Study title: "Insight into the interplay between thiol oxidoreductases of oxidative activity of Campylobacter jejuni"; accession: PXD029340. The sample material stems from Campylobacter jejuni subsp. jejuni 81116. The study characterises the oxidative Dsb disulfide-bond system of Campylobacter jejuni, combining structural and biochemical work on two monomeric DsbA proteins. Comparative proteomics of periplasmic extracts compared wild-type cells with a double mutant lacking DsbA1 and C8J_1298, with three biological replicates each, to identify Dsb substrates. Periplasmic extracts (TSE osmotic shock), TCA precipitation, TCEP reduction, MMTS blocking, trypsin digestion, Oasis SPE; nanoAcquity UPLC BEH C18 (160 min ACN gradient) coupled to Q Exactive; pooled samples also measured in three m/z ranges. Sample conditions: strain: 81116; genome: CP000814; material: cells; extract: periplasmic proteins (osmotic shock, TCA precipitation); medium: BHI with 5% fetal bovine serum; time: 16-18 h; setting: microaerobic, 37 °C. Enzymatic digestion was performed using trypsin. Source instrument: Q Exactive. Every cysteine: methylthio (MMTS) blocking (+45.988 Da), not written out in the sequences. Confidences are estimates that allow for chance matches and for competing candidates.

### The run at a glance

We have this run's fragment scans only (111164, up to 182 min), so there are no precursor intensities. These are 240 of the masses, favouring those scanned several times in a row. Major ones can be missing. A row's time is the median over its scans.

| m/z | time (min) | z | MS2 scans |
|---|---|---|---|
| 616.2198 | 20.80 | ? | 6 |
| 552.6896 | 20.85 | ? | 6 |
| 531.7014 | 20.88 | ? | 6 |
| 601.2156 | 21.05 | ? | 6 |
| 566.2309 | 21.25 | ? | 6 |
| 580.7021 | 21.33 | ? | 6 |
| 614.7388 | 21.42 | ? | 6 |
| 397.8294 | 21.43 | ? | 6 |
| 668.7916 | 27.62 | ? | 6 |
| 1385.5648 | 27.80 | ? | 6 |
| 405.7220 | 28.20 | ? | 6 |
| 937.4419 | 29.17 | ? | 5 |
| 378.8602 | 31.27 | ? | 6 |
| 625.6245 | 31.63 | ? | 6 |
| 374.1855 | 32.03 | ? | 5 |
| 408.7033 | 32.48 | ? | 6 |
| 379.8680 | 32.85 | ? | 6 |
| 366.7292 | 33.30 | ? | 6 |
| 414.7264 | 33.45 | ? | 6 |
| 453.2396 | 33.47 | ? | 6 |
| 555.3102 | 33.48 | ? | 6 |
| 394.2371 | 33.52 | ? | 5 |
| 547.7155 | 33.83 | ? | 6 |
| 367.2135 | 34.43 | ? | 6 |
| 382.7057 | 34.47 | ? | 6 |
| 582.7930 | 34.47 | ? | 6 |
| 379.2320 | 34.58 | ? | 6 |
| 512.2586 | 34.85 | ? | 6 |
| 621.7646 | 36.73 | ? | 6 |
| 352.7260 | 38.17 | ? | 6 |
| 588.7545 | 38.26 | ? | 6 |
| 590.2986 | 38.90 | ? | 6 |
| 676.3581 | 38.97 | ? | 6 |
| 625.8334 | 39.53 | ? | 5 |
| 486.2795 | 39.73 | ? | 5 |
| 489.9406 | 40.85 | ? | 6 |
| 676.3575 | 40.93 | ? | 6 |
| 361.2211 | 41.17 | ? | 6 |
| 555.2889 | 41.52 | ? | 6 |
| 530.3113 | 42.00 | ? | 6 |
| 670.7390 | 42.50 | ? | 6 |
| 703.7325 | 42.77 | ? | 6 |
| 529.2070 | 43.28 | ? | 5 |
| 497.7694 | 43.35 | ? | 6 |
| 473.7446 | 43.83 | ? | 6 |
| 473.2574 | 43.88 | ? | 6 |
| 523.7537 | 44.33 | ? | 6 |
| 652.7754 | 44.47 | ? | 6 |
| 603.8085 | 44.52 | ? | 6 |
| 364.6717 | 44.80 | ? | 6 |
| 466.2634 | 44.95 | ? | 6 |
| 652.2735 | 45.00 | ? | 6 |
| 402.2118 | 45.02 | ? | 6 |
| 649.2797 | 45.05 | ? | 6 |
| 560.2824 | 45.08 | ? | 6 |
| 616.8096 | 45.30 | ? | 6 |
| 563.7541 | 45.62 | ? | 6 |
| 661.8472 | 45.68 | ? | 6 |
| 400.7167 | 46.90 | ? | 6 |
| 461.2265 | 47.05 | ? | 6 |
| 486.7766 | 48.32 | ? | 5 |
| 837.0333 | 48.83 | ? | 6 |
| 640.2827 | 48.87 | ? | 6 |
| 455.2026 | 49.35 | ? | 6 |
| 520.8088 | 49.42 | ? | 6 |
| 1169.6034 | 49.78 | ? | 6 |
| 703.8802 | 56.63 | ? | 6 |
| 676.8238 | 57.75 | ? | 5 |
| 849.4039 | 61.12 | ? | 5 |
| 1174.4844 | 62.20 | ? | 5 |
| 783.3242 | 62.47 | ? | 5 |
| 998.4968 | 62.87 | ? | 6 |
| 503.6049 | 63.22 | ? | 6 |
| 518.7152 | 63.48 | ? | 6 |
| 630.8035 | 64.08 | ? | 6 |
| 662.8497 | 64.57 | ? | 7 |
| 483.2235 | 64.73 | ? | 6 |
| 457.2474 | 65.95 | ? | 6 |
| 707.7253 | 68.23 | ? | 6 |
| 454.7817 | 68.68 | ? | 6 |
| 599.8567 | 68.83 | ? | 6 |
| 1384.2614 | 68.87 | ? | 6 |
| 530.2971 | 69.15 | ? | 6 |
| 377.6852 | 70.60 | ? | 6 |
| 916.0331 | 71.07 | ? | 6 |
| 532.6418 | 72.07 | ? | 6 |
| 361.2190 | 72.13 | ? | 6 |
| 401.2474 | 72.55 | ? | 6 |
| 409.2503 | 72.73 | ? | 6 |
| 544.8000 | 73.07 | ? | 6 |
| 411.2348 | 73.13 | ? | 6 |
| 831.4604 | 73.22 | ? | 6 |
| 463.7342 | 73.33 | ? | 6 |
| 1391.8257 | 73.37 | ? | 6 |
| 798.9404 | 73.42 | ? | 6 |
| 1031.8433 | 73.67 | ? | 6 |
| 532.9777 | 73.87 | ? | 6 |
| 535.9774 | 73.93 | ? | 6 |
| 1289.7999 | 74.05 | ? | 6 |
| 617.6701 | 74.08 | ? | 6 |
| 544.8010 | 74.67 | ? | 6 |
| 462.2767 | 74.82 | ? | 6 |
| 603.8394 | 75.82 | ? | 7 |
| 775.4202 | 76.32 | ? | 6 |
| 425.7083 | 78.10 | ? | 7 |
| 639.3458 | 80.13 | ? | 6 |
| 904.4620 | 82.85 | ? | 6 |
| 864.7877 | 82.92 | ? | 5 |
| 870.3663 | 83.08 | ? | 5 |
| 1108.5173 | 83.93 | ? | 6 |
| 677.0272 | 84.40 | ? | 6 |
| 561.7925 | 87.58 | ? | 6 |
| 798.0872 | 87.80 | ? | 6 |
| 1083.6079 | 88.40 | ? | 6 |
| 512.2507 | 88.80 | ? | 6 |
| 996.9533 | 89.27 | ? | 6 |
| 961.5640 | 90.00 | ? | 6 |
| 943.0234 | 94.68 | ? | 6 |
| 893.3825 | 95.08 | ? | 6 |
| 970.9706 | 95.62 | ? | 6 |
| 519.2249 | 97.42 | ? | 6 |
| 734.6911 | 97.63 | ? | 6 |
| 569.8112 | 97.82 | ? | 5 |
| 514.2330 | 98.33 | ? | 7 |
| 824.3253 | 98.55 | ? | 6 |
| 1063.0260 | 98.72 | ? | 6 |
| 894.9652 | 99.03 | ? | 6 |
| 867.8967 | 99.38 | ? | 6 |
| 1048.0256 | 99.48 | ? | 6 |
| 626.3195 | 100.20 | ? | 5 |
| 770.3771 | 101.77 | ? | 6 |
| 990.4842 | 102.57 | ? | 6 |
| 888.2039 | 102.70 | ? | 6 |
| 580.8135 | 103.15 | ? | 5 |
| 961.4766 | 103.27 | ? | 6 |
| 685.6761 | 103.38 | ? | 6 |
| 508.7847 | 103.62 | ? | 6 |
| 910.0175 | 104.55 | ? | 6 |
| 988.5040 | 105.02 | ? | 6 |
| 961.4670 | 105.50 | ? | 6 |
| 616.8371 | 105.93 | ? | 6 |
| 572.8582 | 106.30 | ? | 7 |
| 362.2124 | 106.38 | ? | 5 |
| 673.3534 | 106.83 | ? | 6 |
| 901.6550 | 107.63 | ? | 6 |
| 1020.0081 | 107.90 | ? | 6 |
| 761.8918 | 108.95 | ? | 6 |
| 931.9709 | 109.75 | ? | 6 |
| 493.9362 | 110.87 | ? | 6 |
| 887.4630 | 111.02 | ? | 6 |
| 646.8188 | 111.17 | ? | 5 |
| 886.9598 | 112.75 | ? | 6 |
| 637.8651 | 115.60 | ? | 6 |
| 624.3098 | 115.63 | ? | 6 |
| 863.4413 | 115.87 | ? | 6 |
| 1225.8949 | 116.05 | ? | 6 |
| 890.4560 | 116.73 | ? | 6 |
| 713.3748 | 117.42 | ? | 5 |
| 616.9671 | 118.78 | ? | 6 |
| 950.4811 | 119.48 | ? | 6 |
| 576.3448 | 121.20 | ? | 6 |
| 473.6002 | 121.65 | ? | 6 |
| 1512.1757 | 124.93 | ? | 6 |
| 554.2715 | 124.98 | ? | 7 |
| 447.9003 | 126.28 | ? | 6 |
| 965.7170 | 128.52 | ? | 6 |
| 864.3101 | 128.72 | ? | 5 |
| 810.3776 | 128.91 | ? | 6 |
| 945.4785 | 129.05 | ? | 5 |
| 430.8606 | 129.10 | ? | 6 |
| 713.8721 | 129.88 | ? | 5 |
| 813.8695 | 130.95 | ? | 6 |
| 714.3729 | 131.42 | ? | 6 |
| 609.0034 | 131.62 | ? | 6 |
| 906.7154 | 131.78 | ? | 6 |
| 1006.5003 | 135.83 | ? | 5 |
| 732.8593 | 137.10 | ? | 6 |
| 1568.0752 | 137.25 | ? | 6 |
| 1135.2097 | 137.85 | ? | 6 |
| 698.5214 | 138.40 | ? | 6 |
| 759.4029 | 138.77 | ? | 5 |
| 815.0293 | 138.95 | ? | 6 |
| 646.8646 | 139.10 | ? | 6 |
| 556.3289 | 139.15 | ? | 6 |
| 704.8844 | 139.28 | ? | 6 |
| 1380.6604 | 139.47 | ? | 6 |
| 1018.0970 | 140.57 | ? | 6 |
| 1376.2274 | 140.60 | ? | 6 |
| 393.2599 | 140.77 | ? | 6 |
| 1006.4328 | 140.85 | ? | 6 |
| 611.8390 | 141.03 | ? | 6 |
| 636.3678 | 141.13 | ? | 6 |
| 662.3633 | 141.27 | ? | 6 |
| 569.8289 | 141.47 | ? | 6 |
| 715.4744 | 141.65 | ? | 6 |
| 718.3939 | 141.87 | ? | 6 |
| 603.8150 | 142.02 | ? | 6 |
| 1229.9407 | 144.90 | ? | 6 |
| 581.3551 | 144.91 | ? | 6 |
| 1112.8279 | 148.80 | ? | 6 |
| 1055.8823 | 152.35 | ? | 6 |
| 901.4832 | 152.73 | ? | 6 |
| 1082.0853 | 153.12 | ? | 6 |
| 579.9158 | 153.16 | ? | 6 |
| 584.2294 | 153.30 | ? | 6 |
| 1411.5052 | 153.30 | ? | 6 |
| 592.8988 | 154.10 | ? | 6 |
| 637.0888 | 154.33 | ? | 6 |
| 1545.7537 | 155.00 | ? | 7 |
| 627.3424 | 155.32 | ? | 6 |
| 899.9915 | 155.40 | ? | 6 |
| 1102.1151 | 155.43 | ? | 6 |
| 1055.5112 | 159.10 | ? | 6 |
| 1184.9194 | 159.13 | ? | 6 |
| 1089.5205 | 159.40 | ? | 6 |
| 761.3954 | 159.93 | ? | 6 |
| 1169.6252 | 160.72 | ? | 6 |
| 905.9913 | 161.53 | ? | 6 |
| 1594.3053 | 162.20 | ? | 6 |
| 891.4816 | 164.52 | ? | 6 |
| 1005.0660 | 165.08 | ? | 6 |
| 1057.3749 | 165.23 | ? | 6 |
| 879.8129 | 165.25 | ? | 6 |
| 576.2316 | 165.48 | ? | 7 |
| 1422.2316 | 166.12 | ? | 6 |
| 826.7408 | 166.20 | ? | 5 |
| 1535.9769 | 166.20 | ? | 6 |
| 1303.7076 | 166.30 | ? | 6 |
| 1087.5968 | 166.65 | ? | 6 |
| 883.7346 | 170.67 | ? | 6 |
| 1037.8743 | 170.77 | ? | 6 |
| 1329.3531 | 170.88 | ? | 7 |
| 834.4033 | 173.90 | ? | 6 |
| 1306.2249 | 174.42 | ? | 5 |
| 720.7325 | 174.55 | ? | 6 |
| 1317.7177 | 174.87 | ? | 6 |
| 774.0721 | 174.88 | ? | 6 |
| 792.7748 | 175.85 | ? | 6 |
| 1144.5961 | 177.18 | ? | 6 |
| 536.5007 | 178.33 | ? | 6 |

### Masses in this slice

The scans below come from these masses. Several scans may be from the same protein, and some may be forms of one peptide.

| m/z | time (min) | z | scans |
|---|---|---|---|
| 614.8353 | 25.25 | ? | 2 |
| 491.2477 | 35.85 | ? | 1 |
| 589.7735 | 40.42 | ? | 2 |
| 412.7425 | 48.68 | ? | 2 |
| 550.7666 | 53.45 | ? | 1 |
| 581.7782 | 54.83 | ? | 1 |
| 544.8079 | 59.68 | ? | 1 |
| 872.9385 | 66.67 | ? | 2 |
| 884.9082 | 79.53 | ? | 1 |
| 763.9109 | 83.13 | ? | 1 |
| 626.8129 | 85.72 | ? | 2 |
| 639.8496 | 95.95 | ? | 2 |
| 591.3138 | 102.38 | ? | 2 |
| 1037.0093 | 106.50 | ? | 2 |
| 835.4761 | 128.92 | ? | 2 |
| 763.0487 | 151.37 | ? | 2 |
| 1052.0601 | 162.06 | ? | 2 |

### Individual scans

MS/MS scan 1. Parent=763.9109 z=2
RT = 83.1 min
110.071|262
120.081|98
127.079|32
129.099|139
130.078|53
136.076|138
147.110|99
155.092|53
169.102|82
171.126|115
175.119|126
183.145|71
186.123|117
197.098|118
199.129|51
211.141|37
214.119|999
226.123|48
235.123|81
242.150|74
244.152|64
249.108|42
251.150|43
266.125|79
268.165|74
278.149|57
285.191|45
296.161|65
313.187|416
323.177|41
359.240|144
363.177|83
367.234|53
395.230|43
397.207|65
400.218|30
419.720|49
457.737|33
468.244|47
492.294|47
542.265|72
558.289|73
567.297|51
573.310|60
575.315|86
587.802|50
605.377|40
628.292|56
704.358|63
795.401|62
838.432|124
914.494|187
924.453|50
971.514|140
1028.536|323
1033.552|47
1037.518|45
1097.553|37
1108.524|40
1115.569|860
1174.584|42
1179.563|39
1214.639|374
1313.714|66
Likeliest peptide: VNVVSGGPIETDALR, 0.99
Interpreted peaks:
175.119	y1
186.123	a2
214.119	b2
268.165	GPI internal
285.191	a3
296.161	b3-NH3
313.187	b3
359.240	y3
395.230	b4-NH3
397.207	GPIE internal
400.218	y7-H2O^2
558.289	y11^2
575.315	y5
704.358	y6
914.494	y8
971.514	y9
1028.536	y10
1097.553	y11-H2O
1115.569	y11
1214.639	y12
1313.714	y13

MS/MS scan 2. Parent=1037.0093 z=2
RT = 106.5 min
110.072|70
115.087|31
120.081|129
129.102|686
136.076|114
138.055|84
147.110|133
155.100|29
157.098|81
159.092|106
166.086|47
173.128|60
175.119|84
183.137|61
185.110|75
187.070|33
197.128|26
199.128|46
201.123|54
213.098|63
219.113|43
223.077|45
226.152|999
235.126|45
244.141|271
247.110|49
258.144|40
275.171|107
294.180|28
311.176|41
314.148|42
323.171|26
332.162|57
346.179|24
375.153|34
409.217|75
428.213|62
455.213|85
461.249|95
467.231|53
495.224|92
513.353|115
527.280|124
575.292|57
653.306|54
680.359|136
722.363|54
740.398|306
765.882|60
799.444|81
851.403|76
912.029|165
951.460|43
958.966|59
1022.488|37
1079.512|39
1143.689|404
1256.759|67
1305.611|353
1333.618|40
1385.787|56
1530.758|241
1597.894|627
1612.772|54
Likeliest peptide: GVSLGEPKPEIDEFNWGAK, 0.90
Interpreted peaks:
120.081	immonium F
129.102	a2
147.110	y1
157.098	b2
159.092	immonium W
201.123	y2-NH3
258.144	y3-NH3
275.171	y3
455.213	PEID internal
461.249	y4
575.292	y5
653.306	y11^2
680.359	PKPEID internal
722.363	y6
765.882	y13^2
851.403	y7
958.966	y17^2
1079.512	y9
1305.611	y11
1530.758	y13
1612.772	b15

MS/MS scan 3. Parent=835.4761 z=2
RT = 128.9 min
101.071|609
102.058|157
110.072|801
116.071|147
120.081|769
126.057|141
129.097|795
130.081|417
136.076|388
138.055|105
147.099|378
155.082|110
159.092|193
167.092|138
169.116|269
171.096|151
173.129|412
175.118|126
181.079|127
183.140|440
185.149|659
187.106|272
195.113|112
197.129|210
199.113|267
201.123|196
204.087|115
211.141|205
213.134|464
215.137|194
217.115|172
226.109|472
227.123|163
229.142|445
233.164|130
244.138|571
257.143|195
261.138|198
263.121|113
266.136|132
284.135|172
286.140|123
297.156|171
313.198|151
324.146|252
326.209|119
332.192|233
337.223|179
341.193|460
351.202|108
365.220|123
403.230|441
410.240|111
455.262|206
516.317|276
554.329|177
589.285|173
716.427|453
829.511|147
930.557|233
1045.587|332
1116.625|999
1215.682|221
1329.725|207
Likeliest peptide: VLQNVADTISLIAGQK, 0.99
Interpreted peaks:
101.071	immonium Q
286.140	VAD internal
332.192	y3
403.230	y4
455.262	b4
516.317	y5
554.329	b5
716.427	y7
829.511	y8
930.557	y9
1045.587	y10
1116.625	y11
1215.682	y12
1329.725	y13

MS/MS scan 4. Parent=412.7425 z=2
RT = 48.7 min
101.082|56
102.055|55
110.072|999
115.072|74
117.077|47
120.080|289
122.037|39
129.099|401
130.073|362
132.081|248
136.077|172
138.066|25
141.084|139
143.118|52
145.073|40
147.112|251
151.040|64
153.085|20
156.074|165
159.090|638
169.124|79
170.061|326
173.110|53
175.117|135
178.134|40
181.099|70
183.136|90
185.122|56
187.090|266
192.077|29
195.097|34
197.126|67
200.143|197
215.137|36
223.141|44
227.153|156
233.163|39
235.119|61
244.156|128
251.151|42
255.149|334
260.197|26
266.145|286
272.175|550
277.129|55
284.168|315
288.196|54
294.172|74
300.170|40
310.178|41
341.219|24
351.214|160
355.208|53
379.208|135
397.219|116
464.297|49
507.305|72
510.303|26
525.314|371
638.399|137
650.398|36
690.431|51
Likeliest peptide: WILGAHK, 0.98
Interpreted peaks:
110.072	immonium H
147.112	y1
159.090	immonium W
272.175	a2
284.168	y2
300.170	b2
355.208	y3
379.208	LGAH internal
525.314	y5
638.399	y6

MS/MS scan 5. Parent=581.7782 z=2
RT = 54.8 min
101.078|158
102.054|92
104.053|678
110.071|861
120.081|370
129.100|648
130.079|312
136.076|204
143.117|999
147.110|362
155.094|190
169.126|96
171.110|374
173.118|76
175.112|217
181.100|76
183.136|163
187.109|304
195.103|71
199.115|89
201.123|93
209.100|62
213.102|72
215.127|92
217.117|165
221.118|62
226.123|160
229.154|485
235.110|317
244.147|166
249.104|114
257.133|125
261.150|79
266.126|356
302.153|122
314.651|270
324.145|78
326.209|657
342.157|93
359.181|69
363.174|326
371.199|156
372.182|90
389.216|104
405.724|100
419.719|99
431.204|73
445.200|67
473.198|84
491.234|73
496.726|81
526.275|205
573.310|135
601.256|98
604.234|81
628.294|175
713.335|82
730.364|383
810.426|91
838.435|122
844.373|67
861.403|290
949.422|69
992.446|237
Likeliest peptide: GIMMGFHQNK, 0.99
Interpreted peaks:
104.053	immonium M
110.071	immonium H
120.081	immonium F
143.117	a2
302.153	b3
342.157	GFH internal
389.216	y3
431.204	y7^2
473.198	MGFH internal
496.726	y8^2
526.275	y4
713.335	y6-NH3
730.364	y6
844.373	y7-NH3
861.403	y7
992.446	y8

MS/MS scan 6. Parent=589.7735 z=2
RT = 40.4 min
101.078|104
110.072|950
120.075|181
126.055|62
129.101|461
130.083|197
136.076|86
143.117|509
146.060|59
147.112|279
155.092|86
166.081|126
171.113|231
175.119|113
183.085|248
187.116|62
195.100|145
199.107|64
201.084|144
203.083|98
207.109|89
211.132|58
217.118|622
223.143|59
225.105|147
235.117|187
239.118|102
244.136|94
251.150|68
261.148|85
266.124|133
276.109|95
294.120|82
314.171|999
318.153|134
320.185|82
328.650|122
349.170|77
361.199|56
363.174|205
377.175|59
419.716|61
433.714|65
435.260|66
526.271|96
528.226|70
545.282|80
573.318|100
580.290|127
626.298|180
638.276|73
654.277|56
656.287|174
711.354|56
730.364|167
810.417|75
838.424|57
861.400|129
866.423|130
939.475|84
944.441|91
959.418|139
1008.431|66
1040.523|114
Against scan 5, this peptide measures about 15.99 Da heavier. Recurring here: that scan's y4, y6 and y7. Shifted by that mass: scan 5's b3 to 318.153, y8 to 1008.431.
Likeliest peptide: GIM[Oxidation]MGFHQNK, 0.99
Interpreted peaks:
110.072	immonium H
129.101	y1-H2O
143.117	a2
147.112	y1
171.113	b2
318.153	b3
526.271	y4
730.364	y6
861.400	y7
944.441	y8-CH4SO
1008.431	y8

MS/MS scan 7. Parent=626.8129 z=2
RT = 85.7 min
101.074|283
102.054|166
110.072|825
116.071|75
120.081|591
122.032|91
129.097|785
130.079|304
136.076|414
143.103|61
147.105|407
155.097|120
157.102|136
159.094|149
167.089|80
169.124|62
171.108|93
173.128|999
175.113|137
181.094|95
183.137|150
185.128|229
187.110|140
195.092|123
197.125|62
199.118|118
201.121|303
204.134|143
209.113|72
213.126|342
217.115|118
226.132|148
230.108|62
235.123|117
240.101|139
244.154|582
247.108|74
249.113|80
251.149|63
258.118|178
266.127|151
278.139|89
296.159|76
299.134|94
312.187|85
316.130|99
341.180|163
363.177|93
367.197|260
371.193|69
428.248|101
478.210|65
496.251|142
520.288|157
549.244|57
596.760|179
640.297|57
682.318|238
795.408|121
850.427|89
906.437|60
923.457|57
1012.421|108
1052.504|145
Likeliest peptide: TVEQIWEYGK, 0.99
Interpreted peaks:
102.054	immonium E
136.076	immonium Y
159.094	immonium W
173.128	a2
187.110	y2-NH3
201.121	b2
204.134	y2
367.197	y3
371.193	EQI internal
682.318	y5
795.408	y6
906.437	y7-NH3
923.457	y7
1052.504	y8

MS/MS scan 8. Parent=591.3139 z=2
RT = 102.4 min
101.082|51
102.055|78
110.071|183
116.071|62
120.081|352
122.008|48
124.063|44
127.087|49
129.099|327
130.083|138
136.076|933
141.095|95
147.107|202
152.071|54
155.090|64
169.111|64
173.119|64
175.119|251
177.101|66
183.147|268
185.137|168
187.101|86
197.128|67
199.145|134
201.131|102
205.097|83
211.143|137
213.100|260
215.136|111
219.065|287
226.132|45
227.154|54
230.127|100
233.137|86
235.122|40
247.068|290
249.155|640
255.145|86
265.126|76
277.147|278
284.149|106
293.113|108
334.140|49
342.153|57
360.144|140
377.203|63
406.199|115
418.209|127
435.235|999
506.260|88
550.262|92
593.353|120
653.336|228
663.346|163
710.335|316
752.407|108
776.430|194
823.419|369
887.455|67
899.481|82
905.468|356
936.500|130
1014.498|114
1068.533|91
Likeliest peptide: LYEILDPYR, 0.99
Interpreted peaks:
102.055	immonium E
136.076	immonium Y
175.119	y1
406.199	b3
418.209	y3-NH3
435.235	y3
550.262	y4
663.346	y5
776.430	y6
887.455	y7-H2O
905.468	y7
1068.533	y8

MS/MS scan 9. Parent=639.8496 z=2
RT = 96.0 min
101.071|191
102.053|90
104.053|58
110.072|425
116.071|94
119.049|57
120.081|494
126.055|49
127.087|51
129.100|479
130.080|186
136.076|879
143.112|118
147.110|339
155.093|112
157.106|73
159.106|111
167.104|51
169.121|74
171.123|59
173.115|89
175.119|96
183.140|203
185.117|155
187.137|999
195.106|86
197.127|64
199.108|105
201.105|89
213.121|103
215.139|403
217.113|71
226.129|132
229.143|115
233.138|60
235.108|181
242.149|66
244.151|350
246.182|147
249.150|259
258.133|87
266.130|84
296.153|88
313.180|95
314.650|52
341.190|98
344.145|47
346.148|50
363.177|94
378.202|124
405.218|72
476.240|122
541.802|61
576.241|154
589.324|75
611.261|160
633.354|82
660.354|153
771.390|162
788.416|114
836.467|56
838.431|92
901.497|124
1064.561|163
Likeliest peptide: TLYIQAIDDVK, 0.99
Interpreted peaks:
101.071	immonium Q
136.076	immonium Y
197.127	b2-H2O
215.139	b2
246.182	y2
344.145	IDD internal
378.202	b3
476.240	y4
589.324	y5
660.354	y6
771.390	y7-NH3
788.416	y7
901.497	y8
1064.561	y9

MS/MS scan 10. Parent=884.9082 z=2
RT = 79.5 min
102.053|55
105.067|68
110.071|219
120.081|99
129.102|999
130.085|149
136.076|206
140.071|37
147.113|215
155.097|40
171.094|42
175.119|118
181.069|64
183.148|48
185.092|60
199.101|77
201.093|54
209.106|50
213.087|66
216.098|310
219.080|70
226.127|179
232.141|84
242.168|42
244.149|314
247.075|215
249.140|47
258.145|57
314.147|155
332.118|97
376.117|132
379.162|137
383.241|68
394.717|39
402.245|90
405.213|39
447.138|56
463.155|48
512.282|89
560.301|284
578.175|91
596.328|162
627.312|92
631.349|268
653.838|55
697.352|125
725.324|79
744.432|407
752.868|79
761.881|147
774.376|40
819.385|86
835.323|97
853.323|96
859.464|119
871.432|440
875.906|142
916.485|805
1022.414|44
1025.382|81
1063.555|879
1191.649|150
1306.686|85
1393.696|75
Likeliest peptide: MDESDKFGDIAGTGIGR, 0.99
Interpreted peaks:
102.053	immonium E
120.081	immonium F
175.119	y1
216.098	GTG internal
219.080	a2
232.141	y2
247.075	b2
376.117	b3
402.245	y4
447.138	DESD internal
463.155	b4
578.175	b5
596.328	y12^2
631.349	y7
653.838	y13^2
697.352	y14^2
744.432	y8
752.868	y15-H2O^2
761.881	y15^2
819.385	y16^2
835.323	b7-H2O
853.323	b7
859.464	y9
875.906	prec-H2O^2
916.485	y10
1025.382	b9
1063.555	y11
1191.649	y12
1306.686	y13
1393.696	y14

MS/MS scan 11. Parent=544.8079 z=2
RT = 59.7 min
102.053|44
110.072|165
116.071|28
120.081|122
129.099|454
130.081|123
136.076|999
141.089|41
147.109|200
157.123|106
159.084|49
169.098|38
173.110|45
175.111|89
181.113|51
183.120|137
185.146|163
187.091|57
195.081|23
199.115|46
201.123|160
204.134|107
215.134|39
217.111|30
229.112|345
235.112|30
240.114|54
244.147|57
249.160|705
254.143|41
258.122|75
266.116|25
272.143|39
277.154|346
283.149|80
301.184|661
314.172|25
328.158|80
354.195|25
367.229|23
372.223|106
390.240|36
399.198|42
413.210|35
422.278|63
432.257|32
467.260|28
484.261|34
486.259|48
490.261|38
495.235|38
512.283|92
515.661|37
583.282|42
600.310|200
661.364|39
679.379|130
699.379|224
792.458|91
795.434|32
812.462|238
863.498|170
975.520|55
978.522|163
Likeliest peptide: LYLVNNAPGK, 0.99
Interpreted peaks:
136.076	immonium Y
169.098	AP internal
204.134	y2
249.160	a2
277.154	b2
301.184	y3
328.158	VNN internal
372.223	y4
390.240	b3
399.198	VNNA internal
583.282	y6-NH3
600.310	y6
699.379	y7
795.434	y8-NH3
812.462	y8
975.520	y9

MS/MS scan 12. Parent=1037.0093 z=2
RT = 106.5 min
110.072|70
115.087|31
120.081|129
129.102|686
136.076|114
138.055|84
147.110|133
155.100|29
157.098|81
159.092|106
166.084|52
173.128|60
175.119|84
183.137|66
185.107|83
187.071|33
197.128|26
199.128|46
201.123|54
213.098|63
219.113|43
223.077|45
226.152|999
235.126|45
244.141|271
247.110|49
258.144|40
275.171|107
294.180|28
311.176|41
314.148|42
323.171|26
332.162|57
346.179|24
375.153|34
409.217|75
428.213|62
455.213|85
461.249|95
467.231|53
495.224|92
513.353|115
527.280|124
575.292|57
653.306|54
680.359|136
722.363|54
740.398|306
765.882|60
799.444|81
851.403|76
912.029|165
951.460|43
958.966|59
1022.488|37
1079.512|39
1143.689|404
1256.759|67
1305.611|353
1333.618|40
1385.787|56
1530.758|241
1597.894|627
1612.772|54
The same precursor as scan 2 and at about the same time. The peaks in common include that scan's y6, y7, y9, y11, y11^2, y13, y13^2 and y17^2.
Likeliest peptide: GVSLGEPKPEIDEFNWGAK, 0.90
Interpreted peaks:
120.081	immonium F
129.102	a2
147.110	y1
157.098	b2
159.092	immonium W
201.123	y2-NH3
258.144	y3-NH3
275.171	y3
455.213	PEID internal
461.249	y4
575.292	y5
653.306	y11^2
680.359	PKPEID internal
722.363	y6
765.882	y13^2
851.403	y7
958.966	y17^2
1079.512	y9
1305.611	y11
1530.758	y13
1612.772	b15

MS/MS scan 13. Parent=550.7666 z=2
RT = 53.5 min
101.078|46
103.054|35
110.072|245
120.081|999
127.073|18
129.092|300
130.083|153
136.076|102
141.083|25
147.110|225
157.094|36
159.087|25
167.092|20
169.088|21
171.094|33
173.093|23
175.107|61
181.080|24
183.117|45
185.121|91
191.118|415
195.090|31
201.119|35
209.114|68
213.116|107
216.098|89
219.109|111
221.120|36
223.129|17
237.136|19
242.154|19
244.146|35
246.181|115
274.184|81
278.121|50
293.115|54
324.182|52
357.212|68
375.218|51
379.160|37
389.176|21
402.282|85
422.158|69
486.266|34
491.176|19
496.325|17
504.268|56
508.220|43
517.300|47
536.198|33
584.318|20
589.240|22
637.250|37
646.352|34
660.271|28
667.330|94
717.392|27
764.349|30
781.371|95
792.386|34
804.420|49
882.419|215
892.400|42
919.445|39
Likeliest peptide: AFTNYEEVK, 0.99
Interpreted peaks:
120.081	immonium F
136.076	immonium Y
147.110	y1
191.118	a2
216.098	TN internal
219.109	b2
246.181	y2
293.115	YE internal
357.212	y3-H2O
375.218	y3
379.160	TNY internal
422.158	YEE internal
504.268	y4
536.198	NYEE internal
667.330	y5
764.349	y6-NH3
781.371	y6
882.419	y7

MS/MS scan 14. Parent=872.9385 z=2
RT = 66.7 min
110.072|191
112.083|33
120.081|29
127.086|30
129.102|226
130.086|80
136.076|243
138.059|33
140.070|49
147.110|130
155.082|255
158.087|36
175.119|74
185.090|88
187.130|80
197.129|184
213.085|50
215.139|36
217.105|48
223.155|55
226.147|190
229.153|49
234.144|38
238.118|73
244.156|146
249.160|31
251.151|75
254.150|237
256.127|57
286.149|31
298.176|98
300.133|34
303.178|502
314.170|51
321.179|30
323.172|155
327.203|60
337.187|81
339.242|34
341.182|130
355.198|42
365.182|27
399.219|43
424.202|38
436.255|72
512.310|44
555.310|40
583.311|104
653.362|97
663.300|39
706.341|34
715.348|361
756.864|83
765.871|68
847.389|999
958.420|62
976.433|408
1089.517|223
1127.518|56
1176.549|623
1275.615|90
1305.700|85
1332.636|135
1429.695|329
Likeliest peptide: ITTPGVSIEPSGSTDQR, 0.99
Interpreted peaks:
127.086	PG-CO internal
155.082	PG internal
175.119	y1
185.090	PS internal
197.129	b2-H2O
215.139	b2
238.118	TPG-H2O internal
254.150	PGV internal
256.127	TPG internal
286.149	y2-NH3
298.176	b3-H2O
303.178	y2
341.182	PGVS internal
355.198	TPGV internal
424.202	y8^2
583.311	PGVSIE internal
663.300	y6
706.341	y14-H2O^2
715.348	y14^2
756.864	y15-H2O^2
765.871	y15^2
847.389	y8
958.420	y9-H2O
976.433	y9
1089.517	y10
1176.549	y11
1275.615	y12
1332.636	y13
1429.695	y14

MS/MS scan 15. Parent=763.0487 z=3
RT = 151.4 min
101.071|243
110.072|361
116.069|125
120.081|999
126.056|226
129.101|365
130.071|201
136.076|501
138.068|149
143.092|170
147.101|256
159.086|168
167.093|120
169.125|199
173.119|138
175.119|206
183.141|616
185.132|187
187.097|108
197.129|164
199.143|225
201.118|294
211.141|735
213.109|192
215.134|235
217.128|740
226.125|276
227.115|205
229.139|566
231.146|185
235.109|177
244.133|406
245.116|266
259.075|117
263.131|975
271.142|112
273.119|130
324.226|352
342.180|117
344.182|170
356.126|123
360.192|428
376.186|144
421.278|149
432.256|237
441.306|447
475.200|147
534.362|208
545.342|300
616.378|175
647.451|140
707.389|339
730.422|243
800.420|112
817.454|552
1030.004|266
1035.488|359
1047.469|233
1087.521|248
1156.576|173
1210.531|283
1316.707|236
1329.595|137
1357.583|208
Likeliest peptide: IDADFDRVDYFISNAIISGR, 0.99
Interpreted peaks:
120.081	immonium F
136.076	immonium Y
175.119	y1
273.119	SNA internal
432.256	y4
545.342	y5
616.378	y6
730.422	y7
800.420	y8-NH3
817.454	y8
1030.004	y18^2
1047.469	b9
1087.521	y19^2
1210.531	b10
1357.583	b11

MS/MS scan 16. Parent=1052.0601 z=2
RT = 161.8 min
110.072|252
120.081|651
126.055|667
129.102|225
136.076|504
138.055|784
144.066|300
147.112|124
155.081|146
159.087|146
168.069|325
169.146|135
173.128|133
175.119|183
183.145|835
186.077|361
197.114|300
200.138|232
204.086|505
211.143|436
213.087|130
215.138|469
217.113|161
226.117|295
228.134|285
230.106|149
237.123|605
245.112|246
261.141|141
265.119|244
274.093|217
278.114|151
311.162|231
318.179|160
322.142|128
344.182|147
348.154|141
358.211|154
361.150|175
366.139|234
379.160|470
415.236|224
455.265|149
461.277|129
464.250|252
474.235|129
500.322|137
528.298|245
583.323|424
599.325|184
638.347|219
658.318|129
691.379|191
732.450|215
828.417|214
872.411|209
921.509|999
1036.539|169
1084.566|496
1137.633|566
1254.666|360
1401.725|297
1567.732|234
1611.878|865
Likeliest peptide: TYGGIPIFGLYPSYLNTVK, 0.99
Interpreted peaks:
120.081	immonium F
129.102	y1-H2O
136.076	immonium Y
147.112	y1
228.134	GGI internal
237.123	a2
265.119	b2
278.114	YGG internal
318.179	IFG internal
322.142	b3
348.154	YPS internal
358.211	PIF internal
361.150	b4-H2O
379.160	b4
415.236	PIFG internal
461.277	y4
474.235	b5-H2O
599.325	y10^2
691.379	PIFGLY internal
921.509	y8
1084.566	y9
1254.666	y11
1401.725	y12
1611.878	y14

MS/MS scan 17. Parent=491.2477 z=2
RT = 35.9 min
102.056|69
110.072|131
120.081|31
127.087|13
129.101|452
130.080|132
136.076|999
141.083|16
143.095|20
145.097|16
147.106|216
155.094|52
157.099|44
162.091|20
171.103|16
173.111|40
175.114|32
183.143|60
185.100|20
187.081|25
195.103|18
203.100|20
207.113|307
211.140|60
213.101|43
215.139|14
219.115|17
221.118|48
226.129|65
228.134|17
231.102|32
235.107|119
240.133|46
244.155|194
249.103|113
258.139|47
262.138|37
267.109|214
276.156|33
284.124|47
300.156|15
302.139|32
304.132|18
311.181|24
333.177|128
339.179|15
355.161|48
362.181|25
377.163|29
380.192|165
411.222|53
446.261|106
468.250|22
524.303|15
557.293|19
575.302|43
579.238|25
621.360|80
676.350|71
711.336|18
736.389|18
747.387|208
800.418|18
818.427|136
Likeliest peptide: YAATELGEK, 0.99
Interpreted peaks:
102.056	immonium E
129.101	y1-H2O
136.076	immonium Y
207.113	a2
235.107	b2
276.156	y2
300.156	ELG internal
333.177	y3
446.261	y4
557.293	y5-H2O
575.302	y5
676.350	y6
747.387	y7
800.418	y8-H2O
818.427	y8

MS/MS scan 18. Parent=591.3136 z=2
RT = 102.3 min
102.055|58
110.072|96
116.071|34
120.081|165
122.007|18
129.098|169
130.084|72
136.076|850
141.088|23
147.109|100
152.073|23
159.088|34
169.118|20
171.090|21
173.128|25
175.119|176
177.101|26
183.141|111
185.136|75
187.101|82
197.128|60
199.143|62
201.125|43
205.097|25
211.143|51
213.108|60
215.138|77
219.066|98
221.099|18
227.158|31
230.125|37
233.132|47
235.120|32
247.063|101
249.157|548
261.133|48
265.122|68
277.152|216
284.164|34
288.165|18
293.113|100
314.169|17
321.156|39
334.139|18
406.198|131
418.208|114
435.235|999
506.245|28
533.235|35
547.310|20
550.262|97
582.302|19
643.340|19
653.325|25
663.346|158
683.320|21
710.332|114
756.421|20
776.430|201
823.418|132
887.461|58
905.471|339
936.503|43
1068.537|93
Same precursor as scan 8 and at about the same time. Recurring here: scan 8's b3, y1, y3, y4, y5, y6, y7 and y8.
Likeliest peptide: LYEILDPYR, 0.99
Interpreted peaks:
102.055	immonium E
136.076	immonium Y
175.119	y1
249.157	a2
277.152	b2
293.113	YE internal
321.156	y2-NH3
406.198	b3
418.208	y3-NH3
435.235	y3
533.235	y4-NH3
550.262	y4
582.302	prec-H2O^2
663.346	y5
776.430	y6
887.461	y7-H2O
905.471	y7
1068.537	y8

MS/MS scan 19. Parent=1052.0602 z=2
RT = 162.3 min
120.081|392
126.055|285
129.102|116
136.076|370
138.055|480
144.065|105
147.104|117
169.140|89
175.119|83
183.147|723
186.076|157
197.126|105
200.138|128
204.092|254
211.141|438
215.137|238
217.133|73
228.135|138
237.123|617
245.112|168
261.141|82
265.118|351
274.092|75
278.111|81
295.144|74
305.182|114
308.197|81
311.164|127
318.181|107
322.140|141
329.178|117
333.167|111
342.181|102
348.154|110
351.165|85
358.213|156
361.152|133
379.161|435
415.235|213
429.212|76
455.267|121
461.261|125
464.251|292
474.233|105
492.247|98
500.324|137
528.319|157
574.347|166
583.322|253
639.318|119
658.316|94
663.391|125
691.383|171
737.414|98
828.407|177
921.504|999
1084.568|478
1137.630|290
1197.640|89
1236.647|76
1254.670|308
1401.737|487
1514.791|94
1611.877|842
Same precursor as scan 16. The peaks in common include that scan's b2, b3, b4, y8, y9, y11, y12 and y14.
Likeliest peptide: TYGGIPIFGLYPSYLNTVK, 0.99
Interpreted peaks:
120.081	immonium F
129.102	y1-H2O
136.076	immonium Y
200.138	LN-CO internal
228.135	LN internal
237.123	a2
265.118	b2
318.181	IFG internal
322.140	b3
348.154	YPS internal
351.165	a4
358.213	PIF internal
361.152	b4-H2O
379.161	b4
415.235	PIFG internal
464.251	a5
474.233	b5-H2O
492.247	b5
528.319	PIFGL internal
691.383	PIFGLY internal
737.414	y6
921.504	y8
1084.568	y9
1197.640	y10
1254.670	y11
1401.737	y12
1611.877	y14

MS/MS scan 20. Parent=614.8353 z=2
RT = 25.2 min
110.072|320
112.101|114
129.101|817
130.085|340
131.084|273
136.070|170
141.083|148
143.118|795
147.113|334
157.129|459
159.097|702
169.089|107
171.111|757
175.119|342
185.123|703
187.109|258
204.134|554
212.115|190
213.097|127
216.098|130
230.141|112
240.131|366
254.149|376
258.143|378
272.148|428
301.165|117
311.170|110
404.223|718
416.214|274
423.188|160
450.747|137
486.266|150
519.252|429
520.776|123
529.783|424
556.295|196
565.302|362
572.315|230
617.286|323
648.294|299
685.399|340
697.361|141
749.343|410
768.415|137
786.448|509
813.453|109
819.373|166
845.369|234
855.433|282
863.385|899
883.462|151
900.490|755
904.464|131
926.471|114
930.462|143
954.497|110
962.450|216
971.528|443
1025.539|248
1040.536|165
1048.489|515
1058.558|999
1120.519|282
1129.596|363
Likeliest peptide: VASANTLRPDGK, 0.99
Interpreted peaks:
129.101	y1-H2O
130.085	y1-NH3
143.118	a2
147.113	y1
171.111	b2
187.109	y2-NH3
204.134	y2
216.098	NT internal
240.131	b3-H2O
258.143	b3
311.170	b4-H2O
416.214	y4
450.747	y8^2
486.266	y9^2
520.776	y10-H2O^2
529.783	y10^2
556.295	y11-H2O^2
565.302	y11^2
572.315	y5
685.399	y6
786.448	y7
813.453	b8
883.462	y8-NH3
900.490	y8
954.497	y9-NH3
971.528	y9
1025.539	b10
1058.558	y10
1129.596	y11

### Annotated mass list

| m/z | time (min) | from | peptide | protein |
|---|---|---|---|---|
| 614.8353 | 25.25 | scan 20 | VASANTLRPDGK | Aryl-sulfate sulfotransferase (A0A5Z2MK28) |
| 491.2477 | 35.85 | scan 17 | YAATELGEK | Enoyl-ACP reductase (A0A5T1SKC1) |
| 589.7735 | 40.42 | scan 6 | GIM[Oxidation]MGFHQNK | Aryl-sulfate sulfotransferase (A0A5Z2MK28) |
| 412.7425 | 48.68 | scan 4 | WILGAHK | Aryl-sulfate sulfotransferase (A0A5Z2MK28) |
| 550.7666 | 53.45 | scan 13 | AFTNYEEVK | Enoyl-ACP reductase (A0A5T1SKC1) |
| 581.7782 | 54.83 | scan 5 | GIMMGFHQNK | Aryl-sulfate sulfotransferase (A0A5Z2MK28) |
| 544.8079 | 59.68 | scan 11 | LYLVNNAPGK | Aryl-sulfate sulfotransferase (A0A5Z2MK28) |
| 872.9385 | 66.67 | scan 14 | ITTPGVSIEPSGSTDQR | Aryl-sulfate sulfotransferase (A0A5Z2MK28) |
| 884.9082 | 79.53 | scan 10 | MDESDKFGDIAGTGIGR | Aryl-sulfate sulfotransferase (A0A5Z2MK28) |
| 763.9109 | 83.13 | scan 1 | VNVVSGGPIETDALR | Enoyl-ACP reductase (A0A5T1SKC1) |
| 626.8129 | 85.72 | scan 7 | TVEQIWEYGK | Aryl-sulfate sulfotransferase (A0A5Z2MK28) |
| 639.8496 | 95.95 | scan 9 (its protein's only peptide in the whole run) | TLYIQAIDDVK | rplR (rests on one peptide) |
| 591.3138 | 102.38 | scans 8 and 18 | LYEILDPYR | Aryl-sulfate sulfotransferase (A0A5Z2MK28) |
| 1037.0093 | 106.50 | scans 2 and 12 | GVSLGEPKPEIDEFNWGAK | Aryl-sulfate sulfotransferase (A0A5Z2MK28) |
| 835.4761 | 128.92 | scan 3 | VLQNVADTISLIAGQK | rplE |
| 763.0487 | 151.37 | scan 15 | IDADFDRVDYFISNAIISGR | Enoyl-ACP reductase (A0A5T1SKC1) |
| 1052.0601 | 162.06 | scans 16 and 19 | TYGGIPIFGLYPSYLNTVK | Aryl-sulfate sulfotransferase (A0A5Z2MK28) |

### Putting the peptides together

- Scans 1, 13, 15 and 17: 4 peptides of Enoyl-ACP reductase (AA929_08195, A0A5T1SKC1). These scans cover residues 80-99, 177-185 and 189-212 of its 259 residues.
- Scans 2, 4, 5, 6, 7, 8, 10, 11, 12, 14, 16, 18, 19 and 20: 10 peptides of Aryl-sulfate sulfotransferase (F1L66_05870, A0A5Z2MK28). These scans cover residues 93-111, 132-148, 168-177, 231-240, 290-301, 325-333, 366-382, 420-426, 524-533 and 572-590 of its 620 residues.